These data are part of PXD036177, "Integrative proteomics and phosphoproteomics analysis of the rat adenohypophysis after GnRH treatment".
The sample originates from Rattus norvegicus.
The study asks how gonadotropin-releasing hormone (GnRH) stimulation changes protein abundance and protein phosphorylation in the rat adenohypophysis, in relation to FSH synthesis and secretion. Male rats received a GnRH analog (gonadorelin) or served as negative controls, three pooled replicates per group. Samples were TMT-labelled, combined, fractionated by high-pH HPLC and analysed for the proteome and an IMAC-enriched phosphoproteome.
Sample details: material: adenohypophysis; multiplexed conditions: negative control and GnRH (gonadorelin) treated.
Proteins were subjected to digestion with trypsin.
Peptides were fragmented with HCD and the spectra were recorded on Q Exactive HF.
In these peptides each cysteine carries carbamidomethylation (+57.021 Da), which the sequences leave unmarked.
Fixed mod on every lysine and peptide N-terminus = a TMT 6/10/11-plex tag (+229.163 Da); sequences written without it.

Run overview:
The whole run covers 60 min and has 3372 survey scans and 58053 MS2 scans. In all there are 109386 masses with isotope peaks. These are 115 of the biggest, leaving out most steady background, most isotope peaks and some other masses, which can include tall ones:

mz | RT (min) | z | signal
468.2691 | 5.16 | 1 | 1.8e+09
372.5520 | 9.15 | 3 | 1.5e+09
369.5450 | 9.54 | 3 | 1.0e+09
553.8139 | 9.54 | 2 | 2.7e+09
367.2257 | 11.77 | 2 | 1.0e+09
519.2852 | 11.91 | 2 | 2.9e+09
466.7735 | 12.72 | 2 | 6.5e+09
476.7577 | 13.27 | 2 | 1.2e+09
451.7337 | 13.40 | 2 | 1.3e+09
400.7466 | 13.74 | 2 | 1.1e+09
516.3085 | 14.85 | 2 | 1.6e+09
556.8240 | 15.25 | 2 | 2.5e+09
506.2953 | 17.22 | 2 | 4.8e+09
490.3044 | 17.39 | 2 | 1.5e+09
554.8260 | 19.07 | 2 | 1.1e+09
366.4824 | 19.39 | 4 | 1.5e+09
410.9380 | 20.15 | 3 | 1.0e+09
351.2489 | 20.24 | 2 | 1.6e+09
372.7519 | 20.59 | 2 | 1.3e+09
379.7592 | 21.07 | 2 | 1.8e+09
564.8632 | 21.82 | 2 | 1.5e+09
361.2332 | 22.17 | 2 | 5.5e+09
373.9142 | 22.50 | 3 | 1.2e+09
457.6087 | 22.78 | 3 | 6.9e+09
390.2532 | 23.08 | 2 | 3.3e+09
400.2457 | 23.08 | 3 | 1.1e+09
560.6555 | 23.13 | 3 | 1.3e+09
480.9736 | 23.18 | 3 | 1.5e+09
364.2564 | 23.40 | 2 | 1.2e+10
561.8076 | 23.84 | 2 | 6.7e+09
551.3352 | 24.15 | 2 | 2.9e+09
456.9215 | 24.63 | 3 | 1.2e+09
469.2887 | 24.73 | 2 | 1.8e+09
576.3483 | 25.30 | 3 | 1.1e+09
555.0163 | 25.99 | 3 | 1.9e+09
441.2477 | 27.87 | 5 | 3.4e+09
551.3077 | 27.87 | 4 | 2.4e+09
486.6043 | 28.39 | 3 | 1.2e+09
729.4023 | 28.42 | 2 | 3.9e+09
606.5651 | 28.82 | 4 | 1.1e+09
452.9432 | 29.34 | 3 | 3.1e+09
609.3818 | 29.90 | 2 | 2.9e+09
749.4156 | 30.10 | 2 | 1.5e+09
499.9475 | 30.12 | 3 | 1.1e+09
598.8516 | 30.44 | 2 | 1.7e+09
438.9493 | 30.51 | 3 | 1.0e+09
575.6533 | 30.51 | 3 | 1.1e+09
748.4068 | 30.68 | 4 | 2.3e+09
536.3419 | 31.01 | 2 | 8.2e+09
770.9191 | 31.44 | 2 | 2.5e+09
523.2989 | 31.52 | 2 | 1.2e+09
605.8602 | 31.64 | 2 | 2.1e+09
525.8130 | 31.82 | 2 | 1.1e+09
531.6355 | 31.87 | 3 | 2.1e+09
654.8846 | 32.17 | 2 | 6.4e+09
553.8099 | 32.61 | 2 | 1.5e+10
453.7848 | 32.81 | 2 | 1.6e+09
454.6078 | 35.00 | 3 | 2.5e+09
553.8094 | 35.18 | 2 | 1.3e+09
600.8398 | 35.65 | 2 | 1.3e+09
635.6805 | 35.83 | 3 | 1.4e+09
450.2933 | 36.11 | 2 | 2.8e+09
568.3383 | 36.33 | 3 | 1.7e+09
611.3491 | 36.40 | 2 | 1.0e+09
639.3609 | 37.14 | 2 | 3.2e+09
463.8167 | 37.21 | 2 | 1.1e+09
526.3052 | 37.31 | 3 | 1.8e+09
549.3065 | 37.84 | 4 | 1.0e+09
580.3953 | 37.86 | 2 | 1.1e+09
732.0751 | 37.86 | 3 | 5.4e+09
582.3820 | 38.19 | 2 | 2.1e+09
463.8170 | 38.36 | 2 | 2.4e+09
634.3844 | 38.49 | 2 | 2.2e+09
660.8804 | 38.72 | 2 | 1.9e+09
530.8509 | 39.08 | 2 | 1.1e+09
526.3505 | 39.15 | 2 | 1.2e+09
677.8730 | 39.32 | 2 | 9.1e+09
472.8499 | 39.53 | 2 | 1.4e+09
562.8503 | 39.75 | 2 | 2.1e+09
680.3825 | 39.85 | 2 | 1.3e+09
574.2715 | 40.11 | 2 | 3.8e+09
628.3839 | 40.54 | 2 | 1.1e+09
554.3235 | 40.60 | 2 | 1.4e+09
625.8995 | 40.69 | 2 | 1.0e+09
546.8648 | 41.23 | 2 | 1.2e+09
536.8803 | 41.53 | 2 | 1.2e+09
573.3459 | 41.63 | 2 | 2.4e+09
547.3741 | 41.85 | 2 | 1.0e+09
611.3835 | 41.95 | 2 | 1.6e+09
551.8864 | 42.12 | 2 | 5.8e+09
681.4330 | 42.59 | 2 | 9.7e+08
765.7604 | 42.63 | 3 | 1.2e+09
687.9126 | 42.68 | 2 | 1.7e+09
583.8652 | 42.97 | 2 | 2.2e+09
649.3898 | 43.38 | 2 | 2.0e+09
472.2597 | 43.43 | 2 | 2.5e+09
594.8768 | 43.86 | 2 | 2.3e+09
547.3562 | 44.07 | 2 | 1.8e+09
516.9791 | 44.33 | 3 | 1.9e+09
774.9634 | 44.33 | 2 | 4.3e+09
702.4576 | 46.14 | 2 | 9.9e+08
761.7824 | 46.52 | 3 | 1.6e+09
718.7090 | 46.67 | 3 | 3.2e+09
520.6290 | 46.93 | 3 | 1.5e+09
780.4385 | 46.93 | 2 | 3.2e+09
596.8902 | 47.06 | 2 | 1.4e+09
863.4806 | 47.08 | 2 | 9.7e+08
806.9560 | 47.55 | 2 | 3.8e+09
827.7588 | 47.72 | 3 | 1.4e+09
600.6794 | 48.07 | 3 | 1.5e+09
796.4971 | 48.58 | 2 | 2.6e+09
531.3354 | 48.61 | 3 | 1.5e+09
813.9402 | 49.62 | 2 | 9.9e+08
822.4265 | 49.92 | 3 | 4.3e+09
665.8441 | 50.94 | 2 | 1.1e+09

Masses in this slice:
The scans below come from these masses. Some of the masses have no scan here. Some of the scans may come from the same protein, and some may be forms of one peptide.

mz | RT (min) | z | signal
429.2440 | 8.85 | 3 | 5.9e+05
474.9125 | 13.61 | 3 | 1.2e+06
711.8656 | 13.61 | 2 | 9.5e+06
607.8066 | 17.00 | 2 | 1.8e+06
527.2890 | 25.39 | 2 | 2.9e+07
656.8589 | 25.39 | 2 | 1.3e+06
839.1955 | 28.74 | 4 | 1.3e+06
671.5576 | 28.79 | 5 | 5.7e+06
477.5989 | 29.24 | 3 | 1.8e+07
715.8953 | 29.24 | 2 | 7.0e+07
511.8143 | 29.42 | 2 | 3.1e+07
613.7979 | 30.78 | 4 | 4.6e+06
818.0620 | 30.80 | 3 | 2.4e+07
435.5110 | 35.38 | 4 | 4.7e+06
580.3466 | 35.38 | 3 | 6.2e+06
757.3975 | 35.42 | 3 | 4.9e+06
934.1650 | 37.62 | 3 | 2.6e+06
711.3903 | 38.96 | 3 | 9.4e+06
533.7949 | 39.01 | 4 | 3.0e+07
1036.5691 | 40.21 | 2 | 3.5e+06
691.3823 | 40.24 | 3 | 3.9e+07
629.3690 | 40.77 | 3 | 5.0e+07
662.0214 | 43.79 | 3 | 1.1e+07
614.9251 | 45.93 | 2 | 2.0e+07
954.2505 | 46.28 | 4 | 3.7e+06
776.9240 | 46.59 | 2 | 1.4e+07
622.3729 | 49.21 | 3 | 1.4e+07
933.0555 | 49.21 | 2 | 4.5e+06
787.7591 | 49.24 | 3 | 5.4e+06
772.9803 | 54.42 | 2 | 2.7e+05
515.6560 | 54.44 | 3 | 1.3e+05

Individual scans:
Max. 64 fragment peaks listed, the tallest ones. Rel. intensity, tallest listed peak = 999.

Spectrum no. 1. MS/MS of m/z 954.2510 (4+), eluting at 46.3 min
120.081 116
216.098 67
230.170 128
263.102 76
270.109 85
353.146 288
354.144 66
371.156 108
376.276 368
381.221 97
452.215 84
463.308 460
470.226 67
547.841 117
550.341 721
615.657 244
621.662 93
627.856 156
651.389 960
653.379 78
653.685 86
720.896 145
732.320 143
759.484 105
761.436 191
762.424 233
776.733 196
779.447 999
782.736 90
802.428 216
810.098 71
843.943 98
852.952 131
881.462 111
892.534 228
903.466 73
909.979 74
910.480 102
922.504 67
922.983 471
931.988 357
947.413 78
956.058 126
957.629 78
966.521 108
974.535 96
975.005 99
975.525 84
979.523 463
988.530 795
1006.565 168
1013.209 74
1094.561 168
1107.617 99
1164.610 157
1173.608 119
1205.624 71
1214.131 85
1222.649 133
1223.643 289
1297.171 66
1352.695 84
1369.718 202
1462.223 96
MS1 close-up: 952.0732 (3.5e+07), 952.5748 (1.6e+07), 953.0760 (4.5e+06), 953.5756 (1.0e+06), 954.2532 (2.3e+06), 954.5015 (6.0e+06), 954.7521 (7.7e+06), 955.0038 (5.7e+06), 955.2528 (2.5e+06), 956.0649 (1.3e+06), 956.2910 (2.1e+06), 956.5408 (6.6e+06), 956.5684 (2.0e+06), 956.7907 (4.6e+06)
Assignment: KGDVVHCWYTGTLPDGTVFDTNIQTSSK, 99%
Peak annotations: 779.447 = y5+, 651.389 = y4+, 988.530 = b13++, 550.341 = y3+, 922.983 = b12-H2O++, 979.523 = b13-H2O++, 463.308 = y2+, 376.276 = y1+, 931.988 = b12++, 762.424 = y5-NH3+, 892.534 = y6+, 802.428 = b9++, 1369.718 = y10+, 761.436 = y5-H2O+, 1094.561 = b15++, 627.856 = b7++, 720.896 = b8++, 1222.649 = y9+, 852.952 = b10++, 230.170 = cleaved tag, 1173.608 = b17++, 547.841 = b6++, 120.081 = F immonium, 881.462 = b11++, 371.156 = internal PDGT, 759.484 = b3+, 1107.617 = y8+, 843.943 = b10-H2O++, 381.221 = y5-H2O++, 621.662 = b12+++, 782.736 = b17+++, 1214.131 = b18-H2O++, 270.109 = internal PDG, 1352.695 = y10-NH3+, 263.102 = internal FD, 1205.624 = y9-NH3+, 470.226 = internal PDGTV, 216.098 = internal TN

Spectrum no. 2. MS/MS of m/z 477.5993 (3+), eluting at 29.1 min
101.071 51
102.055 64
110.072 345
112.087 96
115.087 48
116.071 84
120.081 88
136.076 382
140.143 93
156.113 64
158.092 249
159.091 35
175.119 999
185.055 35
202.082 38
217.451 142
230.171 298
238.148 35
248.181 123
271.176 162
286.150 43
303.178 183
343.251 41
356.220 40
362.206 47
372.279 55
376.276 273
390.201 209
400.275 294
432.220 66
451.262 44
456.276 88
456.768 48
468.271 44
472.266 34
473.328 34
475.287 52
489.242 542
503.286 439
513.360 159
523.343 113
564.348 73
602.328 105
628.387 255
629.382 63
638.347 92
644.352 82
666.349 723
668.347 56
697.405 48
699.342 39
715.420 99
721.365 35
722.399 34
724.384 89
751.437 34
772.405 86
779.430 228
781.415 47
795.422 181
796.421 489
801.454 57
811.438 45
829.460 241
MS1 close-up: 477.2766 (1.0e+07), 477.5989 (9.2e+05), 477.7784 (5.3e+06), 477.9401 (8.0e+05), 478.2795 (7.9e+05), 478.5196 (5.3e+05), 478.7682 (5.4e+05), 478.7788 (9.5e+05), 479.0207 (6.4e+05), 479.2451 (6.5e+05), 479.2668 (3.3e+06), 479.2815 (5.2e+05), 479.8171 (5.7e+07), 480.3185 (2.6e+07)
Assignment: GIIDSNIGEQR, 99%
Peak annotations: 175.119 = y1+, 489.242 = y4+, 230.171 = cleaved tag, 400.275 = b2+, 628.387 = b4+, 158.092 = y1-NH3+, 829.460 = b6+, 303.178 = y2+, 513.360 = b3+, 602.328 = y5+, 715.420 = b5+, 112.087 = R-NH3 immonium, 432.220 = y3+, 102.055 = E immonium, 372.279 = a2+, 101.071 = Q immonium, 697.405 = b5-H2O+, 286.150 = y2-NH3+, 699.342 = y6-NH3+

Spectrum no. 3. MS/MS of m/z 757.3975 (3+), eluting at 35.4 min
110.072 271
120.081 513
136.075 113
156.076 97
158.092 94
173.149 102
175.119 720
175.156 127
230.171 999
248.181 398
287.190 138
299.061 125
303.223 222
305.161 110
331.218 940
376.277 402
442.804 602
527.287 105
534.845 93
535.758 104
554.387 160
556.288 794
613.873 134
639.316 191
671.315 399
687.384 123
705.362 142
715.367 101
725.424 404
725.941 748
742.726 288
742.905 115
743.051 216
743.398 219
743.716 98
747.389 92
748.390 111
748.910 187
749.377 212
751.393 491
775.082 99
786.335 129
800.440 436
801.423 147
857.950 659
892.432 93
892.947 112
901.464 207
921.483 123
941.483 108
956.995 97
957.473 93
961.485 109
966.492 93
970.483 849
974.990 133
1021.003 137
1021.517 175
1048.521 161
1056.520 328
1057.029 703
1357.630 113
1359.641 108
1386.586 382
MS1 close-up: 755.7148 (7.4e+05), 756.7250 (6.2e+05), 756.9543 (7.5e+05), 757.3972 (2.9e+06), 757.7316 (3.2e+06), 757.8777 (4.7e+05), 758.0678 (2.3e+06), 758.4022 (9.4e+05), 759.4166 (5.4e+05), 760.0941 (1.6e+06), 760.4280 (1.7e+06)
Assignment: TPVKPSSAEEDDSFFR, 99%
Peak annotations: 230.171 = cleaved tag, 331.218 = b1+, 970.483 = y15++, 556.288 = y4+, 175.119 = y1+, 857.950 = b12++, 442.804 = b4++, 120.081 = F immonium, 751.393 = parent-H2O+++, 800.440 = b11++, 671.315 = y5+, 1386.586 = y12+, 303.223 = a1+, 901.464 = b13++, 554.387 = internal PVK, 786.335 = y6+, 892.947 = b13-NH3++, 305.161 = y2-NH3+, 961.485 = y15-H2O++, 158.092 = y1-NH3+, 534.845 = b6++, 966.492 = b14-NH3++

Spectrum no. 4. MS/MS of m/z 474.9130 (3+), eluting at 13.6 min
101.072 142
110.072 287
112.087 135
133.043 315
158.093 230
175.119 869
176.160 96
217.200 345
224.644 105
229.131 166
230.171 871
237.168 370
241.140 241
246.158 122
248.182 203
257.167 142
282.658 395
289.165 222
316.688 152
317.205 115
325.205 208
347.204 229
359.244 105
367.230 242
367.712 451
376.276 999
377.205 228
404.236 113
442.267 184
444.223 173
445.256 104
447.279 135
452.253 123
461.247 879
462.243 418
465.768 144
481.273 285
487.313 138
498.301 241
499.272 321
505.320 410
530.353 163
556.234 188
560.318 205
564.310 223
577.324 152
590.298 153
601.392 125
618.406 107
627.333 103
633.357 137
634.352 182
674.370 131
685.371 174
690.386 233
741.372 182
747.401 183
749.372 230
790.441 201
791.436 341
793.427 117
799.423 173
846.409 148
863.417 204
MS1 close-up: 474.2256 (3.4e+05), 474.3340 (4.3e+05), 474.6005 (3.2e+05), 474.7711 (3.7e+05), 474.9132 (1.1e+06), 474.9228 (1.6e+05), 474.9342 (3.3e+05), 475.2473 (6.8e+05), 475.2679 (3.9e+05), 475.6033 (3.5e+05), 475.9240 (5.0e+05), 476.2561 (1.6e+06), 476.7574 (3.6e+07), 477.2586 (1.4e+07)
Assignment: M[Oxidation]VTGDNVNTAR, 99%
Peak annotations: 461.247 = y4+, 230.171 = cleaved tag, 175.119 = y1+, 749.372 = b5+, 158.093 = y1-NH3+, 347.204 = y3+, 377.205 = b1+, 560.318 = y5+, 863.417 = b6+, 634.352 = b4+, 685.371 = b5-CH4SO+, 444.223 = y4-NH3+, 799.423 = b6-CH4SO+, 229.131 = y2-NH3+, 577.324 = b3+, 846.409 = y8+, 112.087 = R-NH3 immonium, 674.370 = y6+, 246.158 = y2+

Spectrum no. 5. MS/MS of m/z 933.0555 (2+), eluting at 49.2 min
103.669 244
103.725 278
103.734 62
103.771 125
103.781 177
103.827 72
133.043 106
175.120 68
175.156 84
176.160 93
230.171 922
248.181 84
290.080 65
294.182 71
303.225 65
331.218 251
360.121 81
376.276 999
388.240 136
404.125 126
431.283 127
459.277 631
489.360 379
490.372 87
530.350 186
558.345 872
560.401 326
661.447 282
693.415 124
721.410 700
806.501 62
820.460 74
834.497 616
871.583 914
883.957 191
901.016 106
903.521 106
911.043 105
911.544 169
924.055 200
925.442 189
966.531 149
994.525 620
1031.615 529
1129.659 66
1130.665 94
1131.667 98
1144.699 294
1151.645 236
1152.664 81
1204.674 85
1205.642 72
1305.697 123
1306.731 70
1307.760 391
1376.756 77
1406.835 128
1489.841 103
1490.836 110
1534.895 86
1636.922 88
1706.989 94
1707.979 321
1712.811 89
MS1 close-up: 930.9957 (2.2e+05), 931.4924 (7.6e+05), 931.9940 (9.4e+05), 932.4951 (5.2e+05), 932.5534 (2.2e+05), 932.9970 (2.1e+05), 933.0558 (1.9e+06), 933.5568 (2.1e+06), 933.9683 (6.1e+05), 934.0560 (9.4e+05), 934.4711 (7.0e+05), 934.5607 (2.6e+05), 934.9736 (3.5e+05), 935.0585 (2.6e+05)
Assignment: TGAVYLCPLTALK, 99%
Peak annotations: 376.276 = y1+, 230.171 = cleaved tag, 871.583 = y6+, 558.345 = b4+, 721.410 = b5+, 459.277 = b3+, 994.525 = b7+, 834.497 = b6+, 1031.615 = y7+, 1307.760 = y9+, 489.360 = y2+, 560.401 = y3+, 1144.699 = y8+, 661.447 = y4+, 331.218 = b1+, 924.055 = parent-H2O++, 530.350 = a4+, 966.531 = a7+, 388.240 = b2+, 1406.835 = y10+, 431.283 = a3+, 693.415 = a5+, 1305.697 = b10+, 1490.836 = b12+ isotope, 133.043 = C(cam) immonium, 1489.841 = b12+, 1534.895 = y12+, 1204.674 = b9+, 1376.756 = b11+, 303.225 = a1+, 806.501 = a6+

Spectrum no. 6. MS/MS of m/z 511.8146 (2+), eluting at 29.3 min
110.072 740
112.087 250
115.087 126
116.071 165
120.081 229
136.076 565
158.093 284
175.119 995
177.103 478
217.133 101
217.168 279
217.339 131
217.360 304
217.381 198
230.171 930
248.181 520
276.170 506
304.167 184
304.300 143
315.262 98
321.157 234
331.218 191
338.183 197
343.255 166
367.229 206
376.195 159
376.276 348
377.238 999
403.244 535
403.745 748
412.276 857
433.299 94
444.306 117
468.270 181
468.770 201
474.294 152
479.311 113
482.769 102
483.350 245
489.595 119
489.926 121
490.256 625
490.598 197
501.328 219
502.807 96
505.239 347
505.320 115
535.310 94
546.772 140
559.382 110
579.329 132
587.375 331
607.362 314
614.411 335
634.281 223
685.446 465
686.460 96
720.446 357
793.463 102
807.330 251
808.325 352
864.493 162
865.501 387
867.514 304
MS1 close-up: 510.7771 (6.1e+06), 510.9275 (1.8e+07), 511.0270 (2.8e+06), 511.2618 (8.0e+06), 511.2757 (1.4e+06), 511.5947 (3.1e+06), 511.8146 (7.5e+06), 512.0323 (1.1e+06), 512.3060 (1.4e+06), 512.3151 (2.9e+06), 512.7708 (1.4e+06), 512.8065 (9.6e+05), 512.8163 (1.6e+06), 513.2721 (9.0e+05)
Assignment: TIGIAYR, 99%
Peak annotations: 175.119 = y1+, 230.171 = cleaved tag, 136.076 = Y immonium, 685.446 = b5+, 614.411 = b4+, 158.093 = y1-NH3+, 112.087 = R-NH3 immonium, 321.157 = y2-NH3+, 501.328 = b3+, 338.183 = y2+, 331.218 = b1+, 579.329 = y5+, 444.306 = b2+, 502.807 = parent-H2O++

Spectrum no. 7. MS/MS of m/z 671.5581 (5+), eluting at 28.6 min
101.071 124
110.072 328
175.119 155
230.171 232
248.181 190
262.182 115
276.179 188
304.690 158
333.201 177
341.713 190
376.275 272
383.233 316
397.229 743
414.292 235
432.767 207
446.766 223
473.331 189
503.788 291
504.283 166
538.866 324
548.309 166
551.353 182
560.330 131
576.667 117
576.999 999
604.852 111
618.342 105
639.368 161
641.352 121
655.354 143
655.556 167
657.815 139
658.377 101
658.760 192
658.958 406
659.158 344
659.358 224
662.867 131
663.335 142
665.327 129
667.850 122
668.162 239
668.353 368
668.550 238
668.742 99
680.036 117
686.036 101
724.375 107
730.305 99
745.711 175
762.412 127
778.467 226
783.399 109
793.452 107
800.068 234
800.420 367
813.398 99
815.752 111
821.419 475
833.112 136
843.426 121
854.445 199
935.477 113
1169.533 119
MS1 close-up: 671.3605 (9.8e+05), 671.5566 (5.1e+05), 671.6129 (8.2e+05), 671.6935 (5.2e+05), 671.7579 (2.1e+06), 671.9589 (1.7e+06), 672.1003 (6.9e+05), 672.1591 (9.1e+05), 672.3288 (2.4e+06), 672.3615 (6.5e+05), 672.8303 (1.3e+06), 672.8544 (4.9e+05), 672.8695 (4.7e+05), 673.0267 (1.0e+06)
Assignment: LAHGGQVNLDM[Oxidation]EDHRDEDFVKPK, 99%
Peak annotations: 576.999 = y10+++, 397.229 = b6++, 821.419 = y16+++, 658.958 = parent-CH4SO^5 isotope, 659.158 = parent-CH4SO^5 2nd isotope, 110.072 = H immonium, 538.866 = y5++, 503.788 = b8++, 376.275 = y1+, 668.162 = parent-NH3^5, 414.292 = b2+, 230.171 = cleaved tag, 659.358 = parent-CH4SO^5 3rd isotope, 446.766 = b7++, 854.445 = y17+++, 658.760 = parent-CH4SO^5, 473.331 = y2+, 276.179 = b3++, 551.353 = b3+, 333.201 = b5++, 745.711 = y14+++, 304.690 = b4++, 560.330 = b9++, 101.071 = Q immonium, 783.399 = y15+++, 793.452 = b6+, 813.398 = b13++

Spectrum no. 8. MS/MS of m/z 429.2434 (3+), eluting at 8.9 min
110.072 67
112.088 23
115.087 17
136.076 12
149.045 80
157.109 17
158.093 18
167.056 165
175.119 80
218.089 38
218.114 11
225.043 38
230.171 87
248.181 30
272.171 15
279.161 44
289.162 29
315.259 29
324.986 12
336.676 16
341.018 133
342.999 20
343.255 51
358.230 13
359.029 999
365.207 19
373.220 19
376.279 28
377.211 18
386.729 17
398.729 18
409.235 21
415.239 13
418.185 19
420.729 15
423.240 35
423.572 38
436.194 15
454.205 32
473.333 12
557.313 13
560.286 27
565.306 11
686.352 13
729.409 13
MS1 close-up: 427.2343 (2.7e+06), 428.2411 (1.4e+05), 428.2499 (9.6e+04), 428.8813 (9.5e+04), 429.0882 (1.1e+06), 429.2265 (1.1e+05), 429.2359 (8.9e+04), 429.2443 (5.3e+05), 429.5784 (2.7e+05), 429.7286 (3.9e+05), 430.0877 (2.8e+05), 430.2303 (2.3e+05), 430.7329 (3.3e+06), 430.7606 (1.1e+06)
Assignment: LRDDERPR, 98%
Peak annotations: 230.171 = cleaved tag, 175.119 = y1+, 343.255 = b1+, 279.161 = y4++, 423.572 = parent-NH3+++, 423.240 = parent-H2O+++, 315.259 = a1+, 112.088 = R-NH3 immonium, 365.207 = b4++, 158.093 = y1-NH3+, 157.109 = y1-H2O+, 336.676 = y5++, 420.729 = b5-H2O++, 272.171 = y2+, 557.313 = y4+, 729.409 = b4+

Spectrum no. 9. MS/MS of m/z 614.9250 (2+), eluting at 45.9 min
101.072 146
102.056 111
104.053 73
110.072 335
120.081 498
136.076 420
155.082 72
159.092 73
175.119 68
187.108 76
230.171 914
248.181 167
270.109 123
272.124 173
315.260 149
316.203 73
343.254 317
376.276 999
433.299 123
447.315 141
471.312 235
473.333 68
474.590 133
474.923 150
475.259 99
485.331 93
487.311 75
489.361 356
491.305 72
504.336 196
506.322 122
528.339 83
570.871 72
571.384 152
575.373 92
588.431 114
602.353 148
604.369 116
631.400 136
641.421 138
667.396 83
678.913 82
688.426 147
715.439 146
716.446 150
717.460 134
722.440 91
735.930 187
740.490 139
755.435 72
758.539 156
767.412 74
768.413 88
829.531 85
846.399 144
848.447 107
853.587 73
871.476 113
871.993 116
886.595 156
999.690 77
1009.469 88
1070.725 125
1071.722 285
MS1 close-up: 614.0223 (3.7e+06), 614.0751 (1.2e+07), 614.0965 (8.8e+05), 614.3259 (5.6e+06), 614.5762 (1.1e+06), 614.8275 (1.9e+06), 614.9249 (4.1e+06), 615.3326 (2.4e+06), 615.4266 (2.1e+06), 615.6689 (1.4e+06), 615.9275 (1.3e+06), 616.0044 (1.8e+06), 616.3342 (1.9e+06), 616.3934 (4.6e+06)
Assignment: LQGLVLK, 99%
Peak annotations: 376.276 = y1+, 230.171 = cleaved tag, 489.361 = y2+, 343.254 = b1+, 471.312 = b2+, 758.539 = y5+, 886.595 = y6+, 315.260 = a1+, 101.072 = Q immonium, 740.490 = b5+, 641.421 = b4+, 588.431 = y3+, 528.339 = b3+, 853.587 = b6+

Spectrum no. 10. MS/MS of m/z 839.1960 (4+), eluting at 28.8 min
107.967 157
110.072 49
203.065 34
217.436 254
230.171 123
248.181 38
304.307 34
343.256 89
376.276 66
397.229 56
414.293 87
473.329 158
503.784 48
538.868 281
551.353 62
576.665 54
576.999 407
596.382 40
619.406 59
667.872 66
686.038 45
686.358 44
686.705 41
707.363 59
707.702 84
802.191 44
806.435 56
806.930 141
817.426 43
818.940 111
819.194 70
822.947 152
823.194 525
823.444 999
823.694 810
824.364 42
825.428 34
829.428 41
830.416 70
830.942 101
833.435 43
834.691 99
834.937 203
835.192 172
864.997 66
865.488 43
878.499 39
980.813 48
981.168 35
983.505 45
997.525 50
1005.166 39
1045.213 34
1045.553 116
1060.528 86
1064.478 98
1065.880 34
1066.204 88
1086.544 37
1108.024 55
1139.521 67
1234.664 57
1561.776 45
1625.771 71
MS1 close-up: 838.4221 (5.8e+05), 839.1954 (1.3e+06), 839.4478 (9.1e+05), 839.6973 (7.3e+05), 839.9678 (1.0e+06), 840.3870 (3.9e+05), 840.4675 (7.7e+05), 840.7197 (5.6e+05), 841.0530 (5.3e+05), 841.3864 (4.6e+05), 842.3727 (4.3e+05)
Same neutral mass as scan 7, in a different charge state and at about the same time. The peaks in common include that scan's b2+, b3+, b6++, b8++, y1+, y2+, y5++ and y10+++.
Assignment: LAHGGQVNLDM[Oxidation]EDHRDEDFVKPK, 99%
Peak annotations: 823.444 = parent-CH4SO++++ isotope, 823.694 = parent-CH4SO++++ 2nd isotope, 823.194 = parent-CH4SO++++, 576.999 = y10+++, 538.868 = y5++, 834.937 = parent-NH3++++, 835.192 = parent-NH3++++ isotope, 473.329 = y2+, 230.171 = cleaved tag, 834.691 = parent-H2O++++, 343.256 = b1+, 414.293 = b2+, 1060.528 = y13++, 707.702 = y13+++ isotope, 1625.771 = b13+, 1139.521 = b18++, 864.997 = y10++, 376.276 = y1+, 551.353 = b3+, 707.363 = y13+++, 1234.664 = b10+, 397.229 = b6++, 110.072 = H immonium, 980.813 = y21+++, 503.784 = b8++, 1561.776 = b13-CH4SO+, 596.382 = y6++

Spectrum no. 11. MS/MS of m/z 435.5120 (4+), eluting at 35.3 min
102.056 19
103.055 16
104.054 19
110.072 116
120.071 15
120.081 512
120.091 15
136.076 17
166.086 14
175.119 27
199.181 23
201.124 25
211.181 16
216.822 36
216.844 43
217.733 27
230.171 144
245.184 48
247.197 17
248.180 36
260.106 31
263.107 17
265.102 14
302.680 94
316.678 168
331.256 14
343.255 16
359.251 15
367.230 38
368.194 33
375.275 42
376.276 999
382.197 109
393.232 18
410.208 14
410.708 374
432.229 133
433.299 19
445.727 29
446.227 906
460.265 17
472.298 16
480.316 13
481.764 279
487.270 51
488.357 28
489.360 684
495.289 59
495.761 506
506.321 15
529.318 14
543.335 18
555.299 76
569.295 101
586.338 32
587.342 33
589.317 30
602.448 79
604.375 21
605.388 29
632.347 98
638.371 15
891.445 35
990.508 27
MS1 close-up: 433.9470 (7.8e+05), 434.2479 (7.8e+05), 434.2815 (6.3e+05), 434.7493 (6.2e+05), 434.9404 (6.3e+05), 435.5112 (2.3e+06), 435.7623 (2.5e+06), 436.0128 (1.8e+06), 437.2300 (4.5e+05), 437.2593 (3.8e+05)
Assignment: HQHMGAVFLLK, 99%
Peak annotations: 376.276 = y1+, 446.227 = b6++, 489.360 = y2+, 120.081 = F immonium, 495.761 = b7++, 410.708 = b5++, 316.678 = b3++, 230.171 = cleaved tag, 110.072 = H immonium, 382.197 = b4++, 569.295 = b8++, 632.347 = b3+, 602.448 = y3+, 495.289 = b2+, 245.184 = y2++, 367.230 = b1+, 891.445 = b6+, 260.106 = internal MGA, 990.508 = b7+, 104.054 = M immonium, 359.251 = y1-NH3+

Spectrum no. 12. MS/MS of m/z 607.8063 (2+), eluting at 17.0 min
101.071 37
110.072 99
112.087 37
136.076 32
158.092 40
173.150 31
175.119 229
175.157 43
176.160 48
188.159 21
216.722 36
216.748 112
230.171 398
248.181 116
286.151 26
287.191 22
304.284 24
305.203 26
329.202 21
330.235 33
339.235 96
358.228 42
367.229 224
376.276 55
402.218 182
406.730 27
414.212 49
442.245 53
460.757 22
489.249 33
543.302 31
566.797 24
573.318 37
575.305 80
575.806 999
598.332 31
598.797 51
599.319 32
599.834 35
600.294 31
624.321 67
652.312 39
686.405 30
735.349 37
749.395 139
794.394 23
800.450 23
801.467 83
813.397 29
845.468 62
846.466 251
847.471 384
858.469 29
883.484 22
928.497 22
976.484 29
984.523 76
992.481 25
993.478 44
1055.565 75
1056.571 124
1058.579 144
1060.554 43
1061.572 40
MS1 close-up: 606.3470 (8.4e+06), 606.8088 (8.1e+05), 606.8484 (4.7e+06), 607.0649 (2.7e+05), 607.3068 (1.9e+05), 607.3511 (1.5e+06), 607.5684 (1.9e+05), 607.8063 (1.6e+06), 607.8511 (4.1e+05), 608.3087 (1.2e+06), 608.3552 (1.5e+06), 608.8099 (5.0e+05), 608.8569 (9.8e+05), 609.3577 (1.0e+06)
Assignment: GN[Deamidated]SYM[Oxidation]IQR, 60%
Peak annotations: 575.806 = parent-CH4SO++, 230.171 = cleaved tag, 175.119 = y1+, 402.218 = b2+, 749.395 = y6-CH4SO+, 624.321 = a4+, 598.797 = parent-H2O++, 158.092 = y1-NH3+, 652.312 = b4+, 735.349 = b5-CH4SO+, 112.087 = R-NH3 immonium, 101.071 = Q immonium, 489.249 = b3+, 136.076 = Y immonium, 813.397 = y6+, 286.151 = y2-NH3+, 287.191 = b1+

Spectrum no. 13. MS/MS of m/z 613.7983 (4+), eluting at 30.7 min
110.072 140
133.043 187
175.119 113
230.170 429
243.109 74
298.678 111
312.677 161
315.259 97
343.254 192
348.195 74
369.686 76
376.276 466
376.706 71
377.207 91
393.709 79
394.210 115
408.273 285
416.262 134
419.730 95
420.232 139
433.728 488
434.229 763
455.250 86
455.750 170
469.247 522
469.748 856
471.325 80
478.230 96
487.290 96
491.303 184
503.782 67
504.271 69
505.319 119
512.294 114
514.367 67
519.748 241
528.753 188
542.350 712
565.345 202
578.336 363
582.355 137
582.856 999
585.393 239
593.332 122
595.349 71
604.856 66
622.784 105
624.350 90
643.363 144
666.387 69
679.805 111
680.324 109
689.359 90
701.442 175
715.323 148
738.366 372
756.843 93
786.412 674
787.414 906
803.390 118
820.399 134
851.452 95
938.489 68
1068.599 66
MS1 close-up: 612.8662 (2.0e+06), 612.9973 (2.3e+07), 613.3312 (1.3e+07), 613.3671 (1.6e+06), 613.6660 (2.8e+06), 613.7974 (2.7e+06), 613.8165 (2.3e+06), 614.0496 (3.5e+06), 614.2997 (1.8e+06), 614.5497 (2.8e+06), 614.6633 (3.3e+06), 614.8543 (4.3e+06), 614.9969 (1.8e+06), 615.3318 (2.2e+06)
Assignment: HLDACETMGNATAICSDK, 99%
Peak annotations: 376.276 = y1+, 230.170 = cleaved tag, 738.366 = y4+, 578.336 = y3+, 519.748 = b7-H2O++, 528.753 = b7++, 133.043 = C(cam) immonium, 491.303 = y2+, 715.323 = b11++, 110.072 = H immonium, 679.805 = b10++, 622.784 = b9++, 478.230 = b6++, 851.452 = y5+, 756.843 = b12-H2O++, 369.686 = y4++, 243.109 = internal GNA

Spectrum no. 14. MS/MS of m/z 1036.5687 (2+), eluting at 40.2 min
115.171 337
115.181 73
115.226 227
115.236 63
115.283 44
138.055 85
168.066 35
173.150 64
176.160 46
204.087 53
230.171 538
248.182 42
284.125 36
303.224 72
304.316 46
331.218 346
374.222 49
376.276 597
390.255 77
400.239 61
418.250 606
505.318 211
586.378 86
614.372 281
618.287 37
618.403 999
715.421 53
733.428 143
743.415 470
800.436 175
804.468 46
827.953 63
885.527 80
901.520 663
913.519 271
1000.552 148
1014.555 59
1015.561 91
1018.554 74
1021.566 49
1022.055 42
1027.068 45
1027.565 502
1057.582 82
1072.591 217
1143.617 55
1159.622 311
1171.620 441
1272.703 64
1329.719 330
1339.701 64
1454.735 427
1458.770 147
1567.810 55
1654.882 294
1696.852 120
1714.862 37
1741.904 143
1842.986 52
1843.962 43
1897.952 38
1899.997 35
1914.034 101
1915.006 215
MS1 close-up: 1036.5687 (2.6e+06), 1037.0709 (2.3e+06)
Assignment: TSPVEGLSGNPADLEK, 99%
Peak annotations: 618.403 = y3+, 901.520 = y6+, 418.250 = b2+, 376.276 = y1+, 230.171 = cleaved tag, 1027.565 = parent-H2O++, 743.415 = b5+, 1171.620 = b10+, 1454.735 = b13+, 331.218 = b1+, 1329.719 = y11+, 1159.622 = y9+, 1654.882 = y14+, 614.372 = b4+, 913.519 = b7+, 1072.591 = y8+, 505.318 = y2+, 800.436 = b6+, 1000.552 = b8+, 1458.770 = y12+, 733.428 = y4+, 1741.904 = y15+, 1696.852 = b15+, 1015.561 = y7+, 586.378 = a4+, 1057.582 = b9+, 885.527 = a7+, 390.255 = a2+, 303.224 = a1+, 1339.701 = b12+, 1272.703 = y10+, 827.953 = y14++, 400.239 = b2-H2O+, 1567.810 = b14+, 1143.617 = a10+, 715.421 = y4-H2O+, 804.468 = y5+, 284.125 = internal PAD

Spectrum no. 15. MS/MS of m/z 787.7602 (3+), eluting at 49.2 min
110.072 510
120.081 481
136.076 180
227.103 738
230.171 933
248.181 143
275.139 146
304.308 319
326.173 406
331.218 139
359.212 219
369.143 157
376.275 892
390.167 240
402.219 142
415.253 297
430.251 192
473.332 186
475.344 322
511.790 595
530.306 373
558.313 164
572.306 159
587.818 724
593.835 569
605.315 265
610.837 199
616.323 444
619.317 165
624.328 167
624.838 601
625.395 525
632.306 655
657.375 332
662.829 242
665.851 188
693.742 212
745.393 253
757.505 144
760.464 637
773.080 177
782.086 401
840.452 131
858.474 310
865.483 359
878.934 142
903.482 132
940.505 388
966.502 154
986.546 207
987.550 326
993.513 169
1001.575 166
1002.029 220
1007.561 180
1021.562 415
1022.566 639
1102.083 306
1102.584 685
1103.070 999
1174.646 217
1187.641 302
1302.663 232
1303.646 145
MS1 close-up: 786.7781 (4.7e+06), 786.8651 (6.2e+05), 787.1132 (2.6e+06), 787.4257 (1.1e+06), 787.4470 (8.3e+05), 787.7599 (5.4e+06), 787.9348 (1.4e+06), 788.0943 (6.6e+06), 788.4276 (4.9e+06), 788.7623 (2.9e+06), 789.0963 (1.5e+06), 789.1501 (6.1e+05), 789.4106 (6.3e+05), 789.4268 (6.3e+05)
Assignment: unidentified

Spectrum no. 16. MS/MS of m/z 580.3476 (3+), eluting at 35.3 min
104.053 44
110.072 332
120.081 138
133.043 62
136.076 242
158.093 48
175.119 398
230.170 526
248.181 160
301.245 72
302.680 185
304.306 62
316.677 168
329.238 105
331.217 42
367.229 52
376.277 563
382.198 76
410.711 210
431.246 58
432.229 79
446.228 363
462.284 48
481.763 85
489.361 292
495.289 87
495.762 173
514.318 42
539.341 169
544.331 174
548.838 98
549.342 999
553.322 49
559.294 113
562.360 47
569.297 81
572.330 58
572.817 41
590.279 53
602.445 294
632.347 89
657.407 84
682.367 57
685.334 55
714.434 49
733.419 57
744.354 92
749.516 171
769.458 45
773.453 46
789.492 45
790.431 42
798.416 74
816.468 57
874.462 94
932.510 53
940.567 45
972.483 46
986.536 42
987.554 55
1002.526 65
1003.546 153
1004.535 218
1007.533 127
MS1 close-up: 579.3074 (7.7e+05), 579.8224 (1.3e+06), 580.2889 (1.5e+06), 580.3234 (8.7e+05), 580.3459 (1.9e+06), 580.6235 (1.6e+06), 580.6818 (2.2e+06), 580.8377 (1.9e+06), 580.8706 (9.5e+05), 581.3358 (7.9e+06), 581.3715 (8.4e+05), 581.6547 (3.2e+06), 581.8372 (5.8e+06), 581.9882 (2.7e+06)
The same neutral mass as scan 11, at another charge and at about the same time. Recurring here: that scan's b4++, b5++, b6++, b7++, b8++, y1+, y2+ and y3+.
Assignment: HQHMGAVFLLK, 99%
Peak annotations: 376.277 = y1+, 230.170 = cleaved tag, 446.228 = b6++, 110.072 = H immonium, 602.445 = y3+, 489.361 = y2+, 410.711 = b5++, 495.762 = b7++, 749.516 = y4+, 316.677 = b3++, 120.081 = F immonium, 632.347 = b3+, 495.289 = b2+, 569.297 = b8++, 382.198 = b4++, 367.229 = b1+, 104.053 = M immonium

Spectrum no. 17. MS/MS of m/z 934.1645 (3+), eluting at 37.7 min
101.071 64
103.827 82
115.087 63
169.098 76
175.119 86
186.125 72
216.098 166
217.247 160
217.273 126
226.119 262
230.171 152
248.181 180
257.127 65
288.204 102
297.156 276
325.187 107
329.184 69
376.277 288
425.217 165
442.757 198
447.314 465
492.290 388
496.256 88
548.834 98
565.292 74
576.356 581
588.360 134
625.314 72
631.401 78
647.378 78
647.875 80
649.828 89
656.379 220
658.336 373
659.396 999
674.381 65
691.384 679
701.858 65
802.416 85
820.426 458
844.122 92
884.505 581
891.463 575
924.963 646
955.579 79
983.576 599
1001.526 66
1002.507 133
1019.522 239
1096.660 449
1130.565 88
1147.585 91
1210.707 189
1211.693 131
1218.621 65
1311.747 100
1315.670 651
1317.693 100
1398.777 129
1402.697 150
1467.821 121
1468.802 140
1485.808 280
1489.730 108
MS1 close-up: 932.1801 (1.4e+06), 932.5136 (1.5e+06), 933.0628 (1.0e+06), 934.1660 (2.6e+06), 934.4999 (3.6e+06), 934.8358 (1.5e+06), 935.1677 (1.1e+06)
Assignment: LGSTAPQVLNTSSPAQQAEN[Deamidated]EAK, 99%
Peak annotations: 659.396 = b5+, 691.384 = y4+, 1315.670 = y10+, 983.576 = b8+, 576.356 = y3+, 884.505 = b7+, 891.463 = y6+, 447.314 = y2+, 820.426 = y5+, 1096.660 = b9+, 658.336 = y10++, 376.277 = y1+, 1485.808 = b13+, 297.156 = internal APQ, 226.119 = internal PQ, 1019.522 = y7+, 1210.707 = b10+, 216.098 = internal NT, 425.217 = internal PAQQ, 230.171 = cleaved tag, 1402.697 = y11+, 1468.802 = b13-NH3+, 588.360 = b4+, 1398.777 = b12+, 1489.730 = y12+, 325.187 = internal PQV, 1311.747 = b11+, 1147.585 = y8+, 649.828 = y10-NH3++, 1130.565 = y8-NH3+, 496.256 = internal PAQQA, 802.416 = y5-H2O+, 955.579 = a8+, 631.401 = a5+, 169.098 = internal AP, 565.292 = y8-H2O++, 329.184 = internal LNT, 701.858 = y11++, 1218.621 = y9+, 257.127 = internal QQ, 101.071 = Q immonium

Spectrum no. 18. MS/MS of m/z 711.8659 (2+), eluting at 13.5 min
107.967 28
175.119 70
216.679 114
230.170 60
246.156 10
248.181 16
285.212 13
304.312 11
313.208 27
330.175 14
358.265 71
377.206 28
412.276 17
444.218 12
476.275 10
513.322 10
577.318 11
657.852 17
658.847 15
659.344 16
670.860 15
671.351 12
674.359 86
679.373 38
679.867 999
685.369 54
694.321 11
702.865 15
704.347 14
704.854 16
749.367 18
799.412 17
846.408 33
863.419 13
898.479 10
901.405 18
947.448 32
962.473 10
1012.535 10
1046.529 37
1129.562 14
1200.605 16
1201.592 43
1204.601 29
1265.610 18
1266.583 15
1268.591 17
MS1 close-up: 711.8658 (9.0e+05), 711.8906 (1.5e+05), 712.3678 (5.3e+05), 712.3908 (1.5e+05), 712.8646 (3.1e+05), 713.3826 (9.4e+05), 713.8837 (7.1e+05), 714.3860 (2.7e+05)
Same neutral mass as scan 4, in a different charge state and at about the same time. Recurring here: scan 4's b1+, b3+, b5+, b6+, y1+, y2+, y6+ and y8+.
Assignment: M[Oxidation]VTGDNVNTAR, 99%
Peak annotations: 679.867 = parent-CH4SO++, 674.359 = y6+, 175.119 = y1+, 230.170 = cleaved tag, 685.369 = b5-CH4SO+, 1046.529 = y10+, 846.408 = y8+, 947.448 = y9+, 377.206 = b1+, 749.367 = b5+, 799.412 = b6-CH4SO+, 412.276 = b2-CH4SO+, 702.865 = parent-H2O++, 330.175 = y3-NH3+, 863.419 = b6+, 444.218 = y4-NH3+, 577.318 = b3+, 962.473 = b7+, 898.479 = b7-CH4SO+, 246.156 = y2+, 513.322 = b3-CH4SO+, 476.275 = b2+

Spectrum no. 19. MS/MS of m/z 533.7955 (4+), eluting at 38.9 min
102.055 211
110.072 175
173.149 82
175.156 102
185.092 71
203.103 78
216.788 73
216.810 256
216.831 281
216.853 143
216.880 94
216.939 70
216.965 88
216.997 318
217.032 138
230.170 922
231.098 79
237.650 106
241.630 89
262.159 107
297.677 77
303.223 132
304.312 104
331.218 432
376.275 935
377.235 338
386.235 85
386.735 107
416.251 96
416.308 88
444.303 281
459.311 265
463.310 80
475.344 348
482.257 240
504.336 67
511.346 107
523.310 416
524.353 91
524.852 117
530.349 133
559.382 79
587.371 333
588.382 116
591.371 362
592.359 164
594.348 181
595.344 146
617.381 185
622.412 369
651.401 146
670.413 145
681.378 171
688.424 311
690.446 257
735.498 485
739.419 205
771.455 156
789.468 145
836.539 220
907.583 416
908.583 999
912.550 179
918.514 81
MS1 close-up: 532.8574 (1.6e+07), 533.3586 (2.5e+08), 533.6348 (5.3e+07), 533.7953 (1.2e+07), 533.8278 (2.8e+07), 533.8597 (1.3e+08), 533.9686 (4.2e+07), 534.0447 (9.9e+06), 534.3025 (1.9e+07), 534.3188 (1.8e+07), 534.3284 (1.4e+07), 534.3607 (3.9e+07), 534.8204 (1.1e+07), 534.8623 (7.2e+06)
Assignment: DHLVTAYNHLFESK, 90%
Peak annotations: 376.275 = y1+, 230.170 = cleaved tag, 482.257 = b2+, 102.055 = E immonium, 739.419 = y4+, 110.072 = H immonium, 592.359 = y3+, 595.344 = b3+, 241.630 = b2++, 463.310 = y2+

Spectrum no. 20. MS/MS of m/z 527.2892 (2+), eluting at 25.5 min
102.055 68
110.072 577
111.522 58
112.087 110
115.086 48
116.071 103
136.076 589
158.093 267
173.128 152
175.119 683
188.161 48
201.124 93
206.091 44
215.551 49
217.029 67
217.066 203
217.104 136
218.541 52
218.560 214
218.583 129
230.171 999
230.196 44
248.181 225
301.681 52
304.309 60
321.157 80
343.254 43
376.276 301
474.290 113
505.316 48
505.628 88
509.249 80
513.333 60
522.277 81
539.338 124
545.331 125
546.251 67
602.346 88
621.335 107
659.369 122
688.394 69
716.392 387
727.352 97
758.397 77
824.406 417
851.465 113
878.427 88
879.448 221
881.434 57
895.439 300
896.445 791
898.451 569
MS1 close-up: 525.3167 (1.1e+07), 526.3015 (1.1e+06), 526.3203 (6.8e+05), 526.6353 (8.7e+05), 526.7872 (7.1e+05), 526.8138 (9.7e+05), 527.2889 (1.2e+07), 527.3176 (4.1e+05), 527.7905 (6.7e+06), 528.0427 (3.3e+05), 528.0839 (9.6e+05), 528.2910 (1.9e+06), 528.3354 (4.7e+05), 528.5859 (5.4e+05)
Assignment: PFAGGGYR, 99%
Peak annotations: 230.171 = cleaved tag, 175.119 = y1+, 136.076 = Y immonium, 716.392 = b6+, 158.093 = y1-NH3+, 879.448 = b7+, 545.331 = b3+, 659.369 = b5+, 851.465 = a7+, 474.290 = b2+, 112.087 = R-NH3 immonium, 727.352 = y7+, 602.346 = b4+, 509.249 = y5+, 321.157 = y2-NH3+, 688.394 = a6+

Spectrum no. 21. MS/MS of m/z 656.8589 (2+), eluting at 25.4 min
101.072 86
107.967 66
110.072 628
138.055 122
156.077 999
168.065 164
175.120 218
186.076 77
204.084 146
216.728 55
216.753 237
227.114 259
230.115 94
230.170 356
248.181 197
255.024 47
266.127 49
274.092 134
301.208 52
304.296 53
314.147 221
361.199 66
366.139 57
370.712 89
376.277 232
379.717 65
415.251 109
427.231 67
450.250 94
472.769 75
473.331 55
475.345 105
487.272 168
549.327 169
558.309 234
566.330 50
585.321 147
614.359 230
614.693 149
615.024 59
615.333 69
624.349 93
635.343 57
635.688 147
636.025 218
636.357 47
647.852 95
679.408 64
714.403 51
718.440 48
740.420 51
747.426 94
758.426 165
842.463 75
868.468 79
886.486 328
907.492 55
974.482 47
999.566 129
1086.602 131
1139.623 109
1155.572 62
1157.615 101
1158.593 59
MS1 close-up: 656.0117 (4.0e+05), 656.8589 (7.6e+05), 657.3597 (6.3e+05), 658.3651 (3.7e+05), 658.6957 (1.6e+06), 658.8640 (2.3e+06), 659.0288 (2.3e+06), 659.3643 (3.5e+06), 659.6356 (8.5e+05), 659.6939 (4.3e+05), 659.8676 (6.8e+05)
Assignment: AADAVTQISAH, 99%
Peak annotations: 156.077 = y1+, 110.072 = H immonium, 230.170 = cleaved tag, 886.486 = b7+, 227.114 = y2+, 558.309 = b4+, 314.147 = y3+, 487.272 = b3+, 758.426 = b6+, 1086.602 = b9+, 999.566 = b8+, 1139.623 = b10-H2O+, 647.852 = parent-H2O++, 230.115 = internal TQ, 101.072 = Q immonium, 868.468 = b7-H2O+, 427.231 = y4+, 301.208 = b1+, 740.420 = b6-H2O+

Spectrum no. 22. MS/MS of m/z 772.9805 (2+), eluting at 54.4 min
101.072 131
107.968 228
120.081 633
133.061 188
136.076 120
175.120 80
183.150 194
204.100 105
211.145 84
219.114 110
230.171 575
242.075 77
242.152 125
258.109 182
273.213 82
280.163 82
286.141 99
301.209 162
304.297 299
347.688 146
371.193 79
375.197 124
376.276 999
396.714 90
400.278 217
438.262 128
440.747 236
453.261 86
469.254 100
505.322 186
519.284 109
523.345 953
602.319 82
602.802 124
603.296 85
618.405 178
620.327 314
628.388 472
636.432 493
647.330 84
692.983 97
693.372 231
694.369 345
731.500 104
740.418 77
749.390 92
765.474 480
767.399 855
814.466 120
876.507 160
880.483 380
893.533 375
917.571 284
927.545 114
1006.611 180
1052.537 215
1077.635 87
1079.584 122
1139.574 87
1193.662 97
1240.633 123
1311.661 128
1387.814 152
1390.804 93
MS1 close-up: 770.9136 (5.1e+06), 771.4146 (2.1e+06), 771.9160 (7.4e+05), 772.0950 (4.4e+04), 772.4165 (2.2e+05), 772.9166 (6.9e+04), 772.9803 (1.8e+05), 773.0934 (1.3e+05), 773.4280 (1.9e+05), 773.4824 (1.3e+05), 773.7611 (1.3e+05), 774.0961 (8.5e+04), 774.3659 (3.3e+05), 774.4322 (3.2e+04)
Assignment: AVLDWLIEK, 99%
Peak annotations: 376.276 = y1+, 230.171 = cleaved tag, 628.388 = b4+, 917.571 = y5+, 400.278 = b2+, 505.322 = y2+, 618.405 = y3+, 301.209 = b1+, 814.466 = b5+, 927.545 = b6+, 731.500 = y4+, 273.213 = a1+

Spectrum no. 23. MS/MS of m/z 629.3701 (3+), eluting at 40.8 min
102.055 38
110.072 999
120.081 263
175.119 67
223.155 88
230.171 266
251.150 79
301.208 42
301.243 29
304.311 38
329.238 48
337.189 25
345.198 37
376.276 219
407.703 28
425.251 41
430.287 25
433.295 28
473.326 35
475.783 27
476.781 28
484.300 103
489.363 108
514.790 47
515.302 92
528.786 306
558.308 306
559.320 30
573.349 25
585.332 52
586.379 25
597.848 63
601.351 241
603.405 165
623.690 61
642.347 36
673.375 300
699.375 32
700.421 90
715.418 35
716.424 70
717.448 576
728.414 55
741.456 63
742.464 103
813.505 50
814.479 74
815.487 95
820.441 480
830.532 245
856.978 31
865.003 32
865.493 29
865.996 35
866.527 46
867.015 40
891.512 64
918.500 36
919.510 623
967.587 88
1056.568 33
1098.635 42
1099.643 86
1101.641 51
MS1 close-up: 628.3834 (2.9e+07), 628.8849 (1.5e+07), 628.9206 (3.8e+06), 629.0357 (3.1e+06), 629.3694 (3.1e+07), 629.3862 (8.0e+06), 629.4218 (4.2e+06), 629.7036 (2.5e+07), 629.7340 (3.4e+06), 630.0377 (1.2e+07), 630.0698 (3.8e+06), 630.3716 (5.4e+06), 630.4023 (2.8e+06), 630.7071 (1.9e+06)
Assignment: VTNEFVHINNLK, 99%
Peak annotations: 110.072 = H immonium, 919.510 = b6+, 717.448 = y4+, 820.441 = b5+, 528.786 = b7++, 673.375 = b4+, 230.171 = cleaved tag, 120.081 = F immonium, 830.532 = y5+, 376.276 = y1+, 603.405 = y3+, 489.363 = y2+, 484.300 = y6++, 700.421 = y4-NH3+, 223.155 = internal HI-CO, 967.587 = y6+, 251.150 = internal HI, 891.512 = a6+, 623.690 = parent-NH3+++, 585.332 = b8++, 813.505 = y5-NH3+, 329.238 = b1+, 102.055 = E immonium, 642.347 = b9++, 1056.568 = b7+, 699.375 = b10++, 301.243 = a1+, 475.783 = y6-NH3++, 586.379 = y3-NH3+, 430.287 = b2+

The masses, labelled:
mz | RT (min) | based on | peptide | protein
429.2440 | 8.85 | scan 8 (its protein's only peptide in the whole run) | LRDDERPR | Lemd2 (rests on one peptide)
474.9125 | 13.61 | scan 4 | M[Oxidation]VTGDNVNTAR | Atp2b4
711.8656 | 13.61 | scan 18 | M[Oxidation]VTGDNVNTAR | Atp2b4
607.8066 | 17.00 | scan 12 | GN[Deamidated]SYM[Oxidation]IQR (uncertain) | Itga3, if the peptide is right
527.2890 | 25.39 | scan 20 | PFAGGGYR | Nsfl1c
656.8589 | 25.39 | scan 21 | AADAVTQISAH | Atp2b4
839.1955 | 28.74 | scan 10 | LAHGGQVNLDM[Oxidation]EDHRDEDFVKPK | Nsfl1c
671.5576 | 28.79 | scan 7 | LAHGGQVNLDM[Oxidation]EDHRDEDFVKPK | Nsfl1c
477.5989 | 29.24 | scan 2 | GIIDSNIGEQR | Atp2b4
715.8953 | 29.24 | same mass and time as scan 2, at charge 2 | GIIDSNIGEQR | Atp2b4
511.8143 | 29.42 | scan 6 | TIGIAYR | Atp2b4
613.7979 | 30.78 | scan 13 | HLDACETMGNATAICSDK | Atp2b4 (or a close relative)
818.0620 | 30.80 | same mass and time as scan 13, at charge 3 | HLDACETMGNATAICSDK | Atp2b4 (or a close relative)
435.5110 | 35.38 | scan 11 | HQHMGAVFLLK | Itga3
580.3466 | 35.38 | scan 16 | HQHMGAVFLLK | Itga3
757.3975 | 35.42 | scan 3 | TPVKPSSAEEDDSFFR | Aff4
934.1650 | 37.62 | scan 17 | LGSTAPQVLNTSSPAQQAEN[Deamidated]EAK | Nsfl1c
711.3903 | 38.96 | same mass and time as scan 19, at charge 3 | DHLVTAYNHLFESK | Fkbp3
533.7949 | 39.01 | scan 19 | DHLVTAYNHLFESK | Fkbp3
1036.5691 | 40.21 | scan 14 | TSPVEGLSGNPADLEK | Atp2b4
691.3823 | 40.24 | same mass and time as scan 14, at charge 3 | TSPVEGLSGNPADLEK | Atp2b4
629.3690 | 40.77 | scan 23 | VTNEFVHINNLK | Ppp6c
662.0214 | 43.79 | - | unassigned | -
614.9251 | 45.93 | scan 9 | LQGLVLK | Nek9
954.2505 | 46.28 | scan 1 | KGDVVHCWYTGTLPDGTVFDTNIQTSSK | Fkbp3
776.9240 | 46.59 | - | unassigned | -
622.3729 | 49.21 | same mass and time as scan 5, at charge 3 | TGAVYLCPLTALK | Itga3
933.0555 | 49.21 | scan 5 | TGAVYLCPLTALK | Itga3
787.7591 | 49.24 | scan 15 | unassigned | -
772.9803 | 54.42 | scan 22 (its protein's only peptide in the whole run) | AVLDWLIEK | Ibtk (rests on one peptide)
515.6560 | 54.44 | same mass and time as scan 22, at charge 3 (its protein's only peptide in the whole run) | AVLDWLIEK | Ibtk (rests on one peptide)

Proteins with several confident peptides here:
- Scans 1 and 19: 2 peptides of peptidylprolyl isomerase (Fkbp3, A0A8I6AGJ8). These scans cover residues 57-70 and 127-154 of its 251 residues.
- Scans 2, 4, 6, 13, 14, 18 and 21: 6 peptides of Plasma membrane calcium-transporting ATPase 4 (Atp2b4, Q64542). These scans cover residues 37-47, 60-75, 449-466, 637-643, 694-704 and 767-777 of its 1203 residues. 1 of the peptides could also come from a close relative.
- Scans 5, 11 and 16: 2 peptides of Integrin alpha 3 variant B (Itga3, I4DUB5). These scans cover residues 88-100 and 275-285 of its 1067 residues. Scan 12 may belong here too.
- Scans 7, 10, 17 and 20: 3 peptides of NSFL1 cofactor p47 (Nsfl1c, O35987). These scans cover residues 149-156, 225-247 and 260-282 of its 370 residues.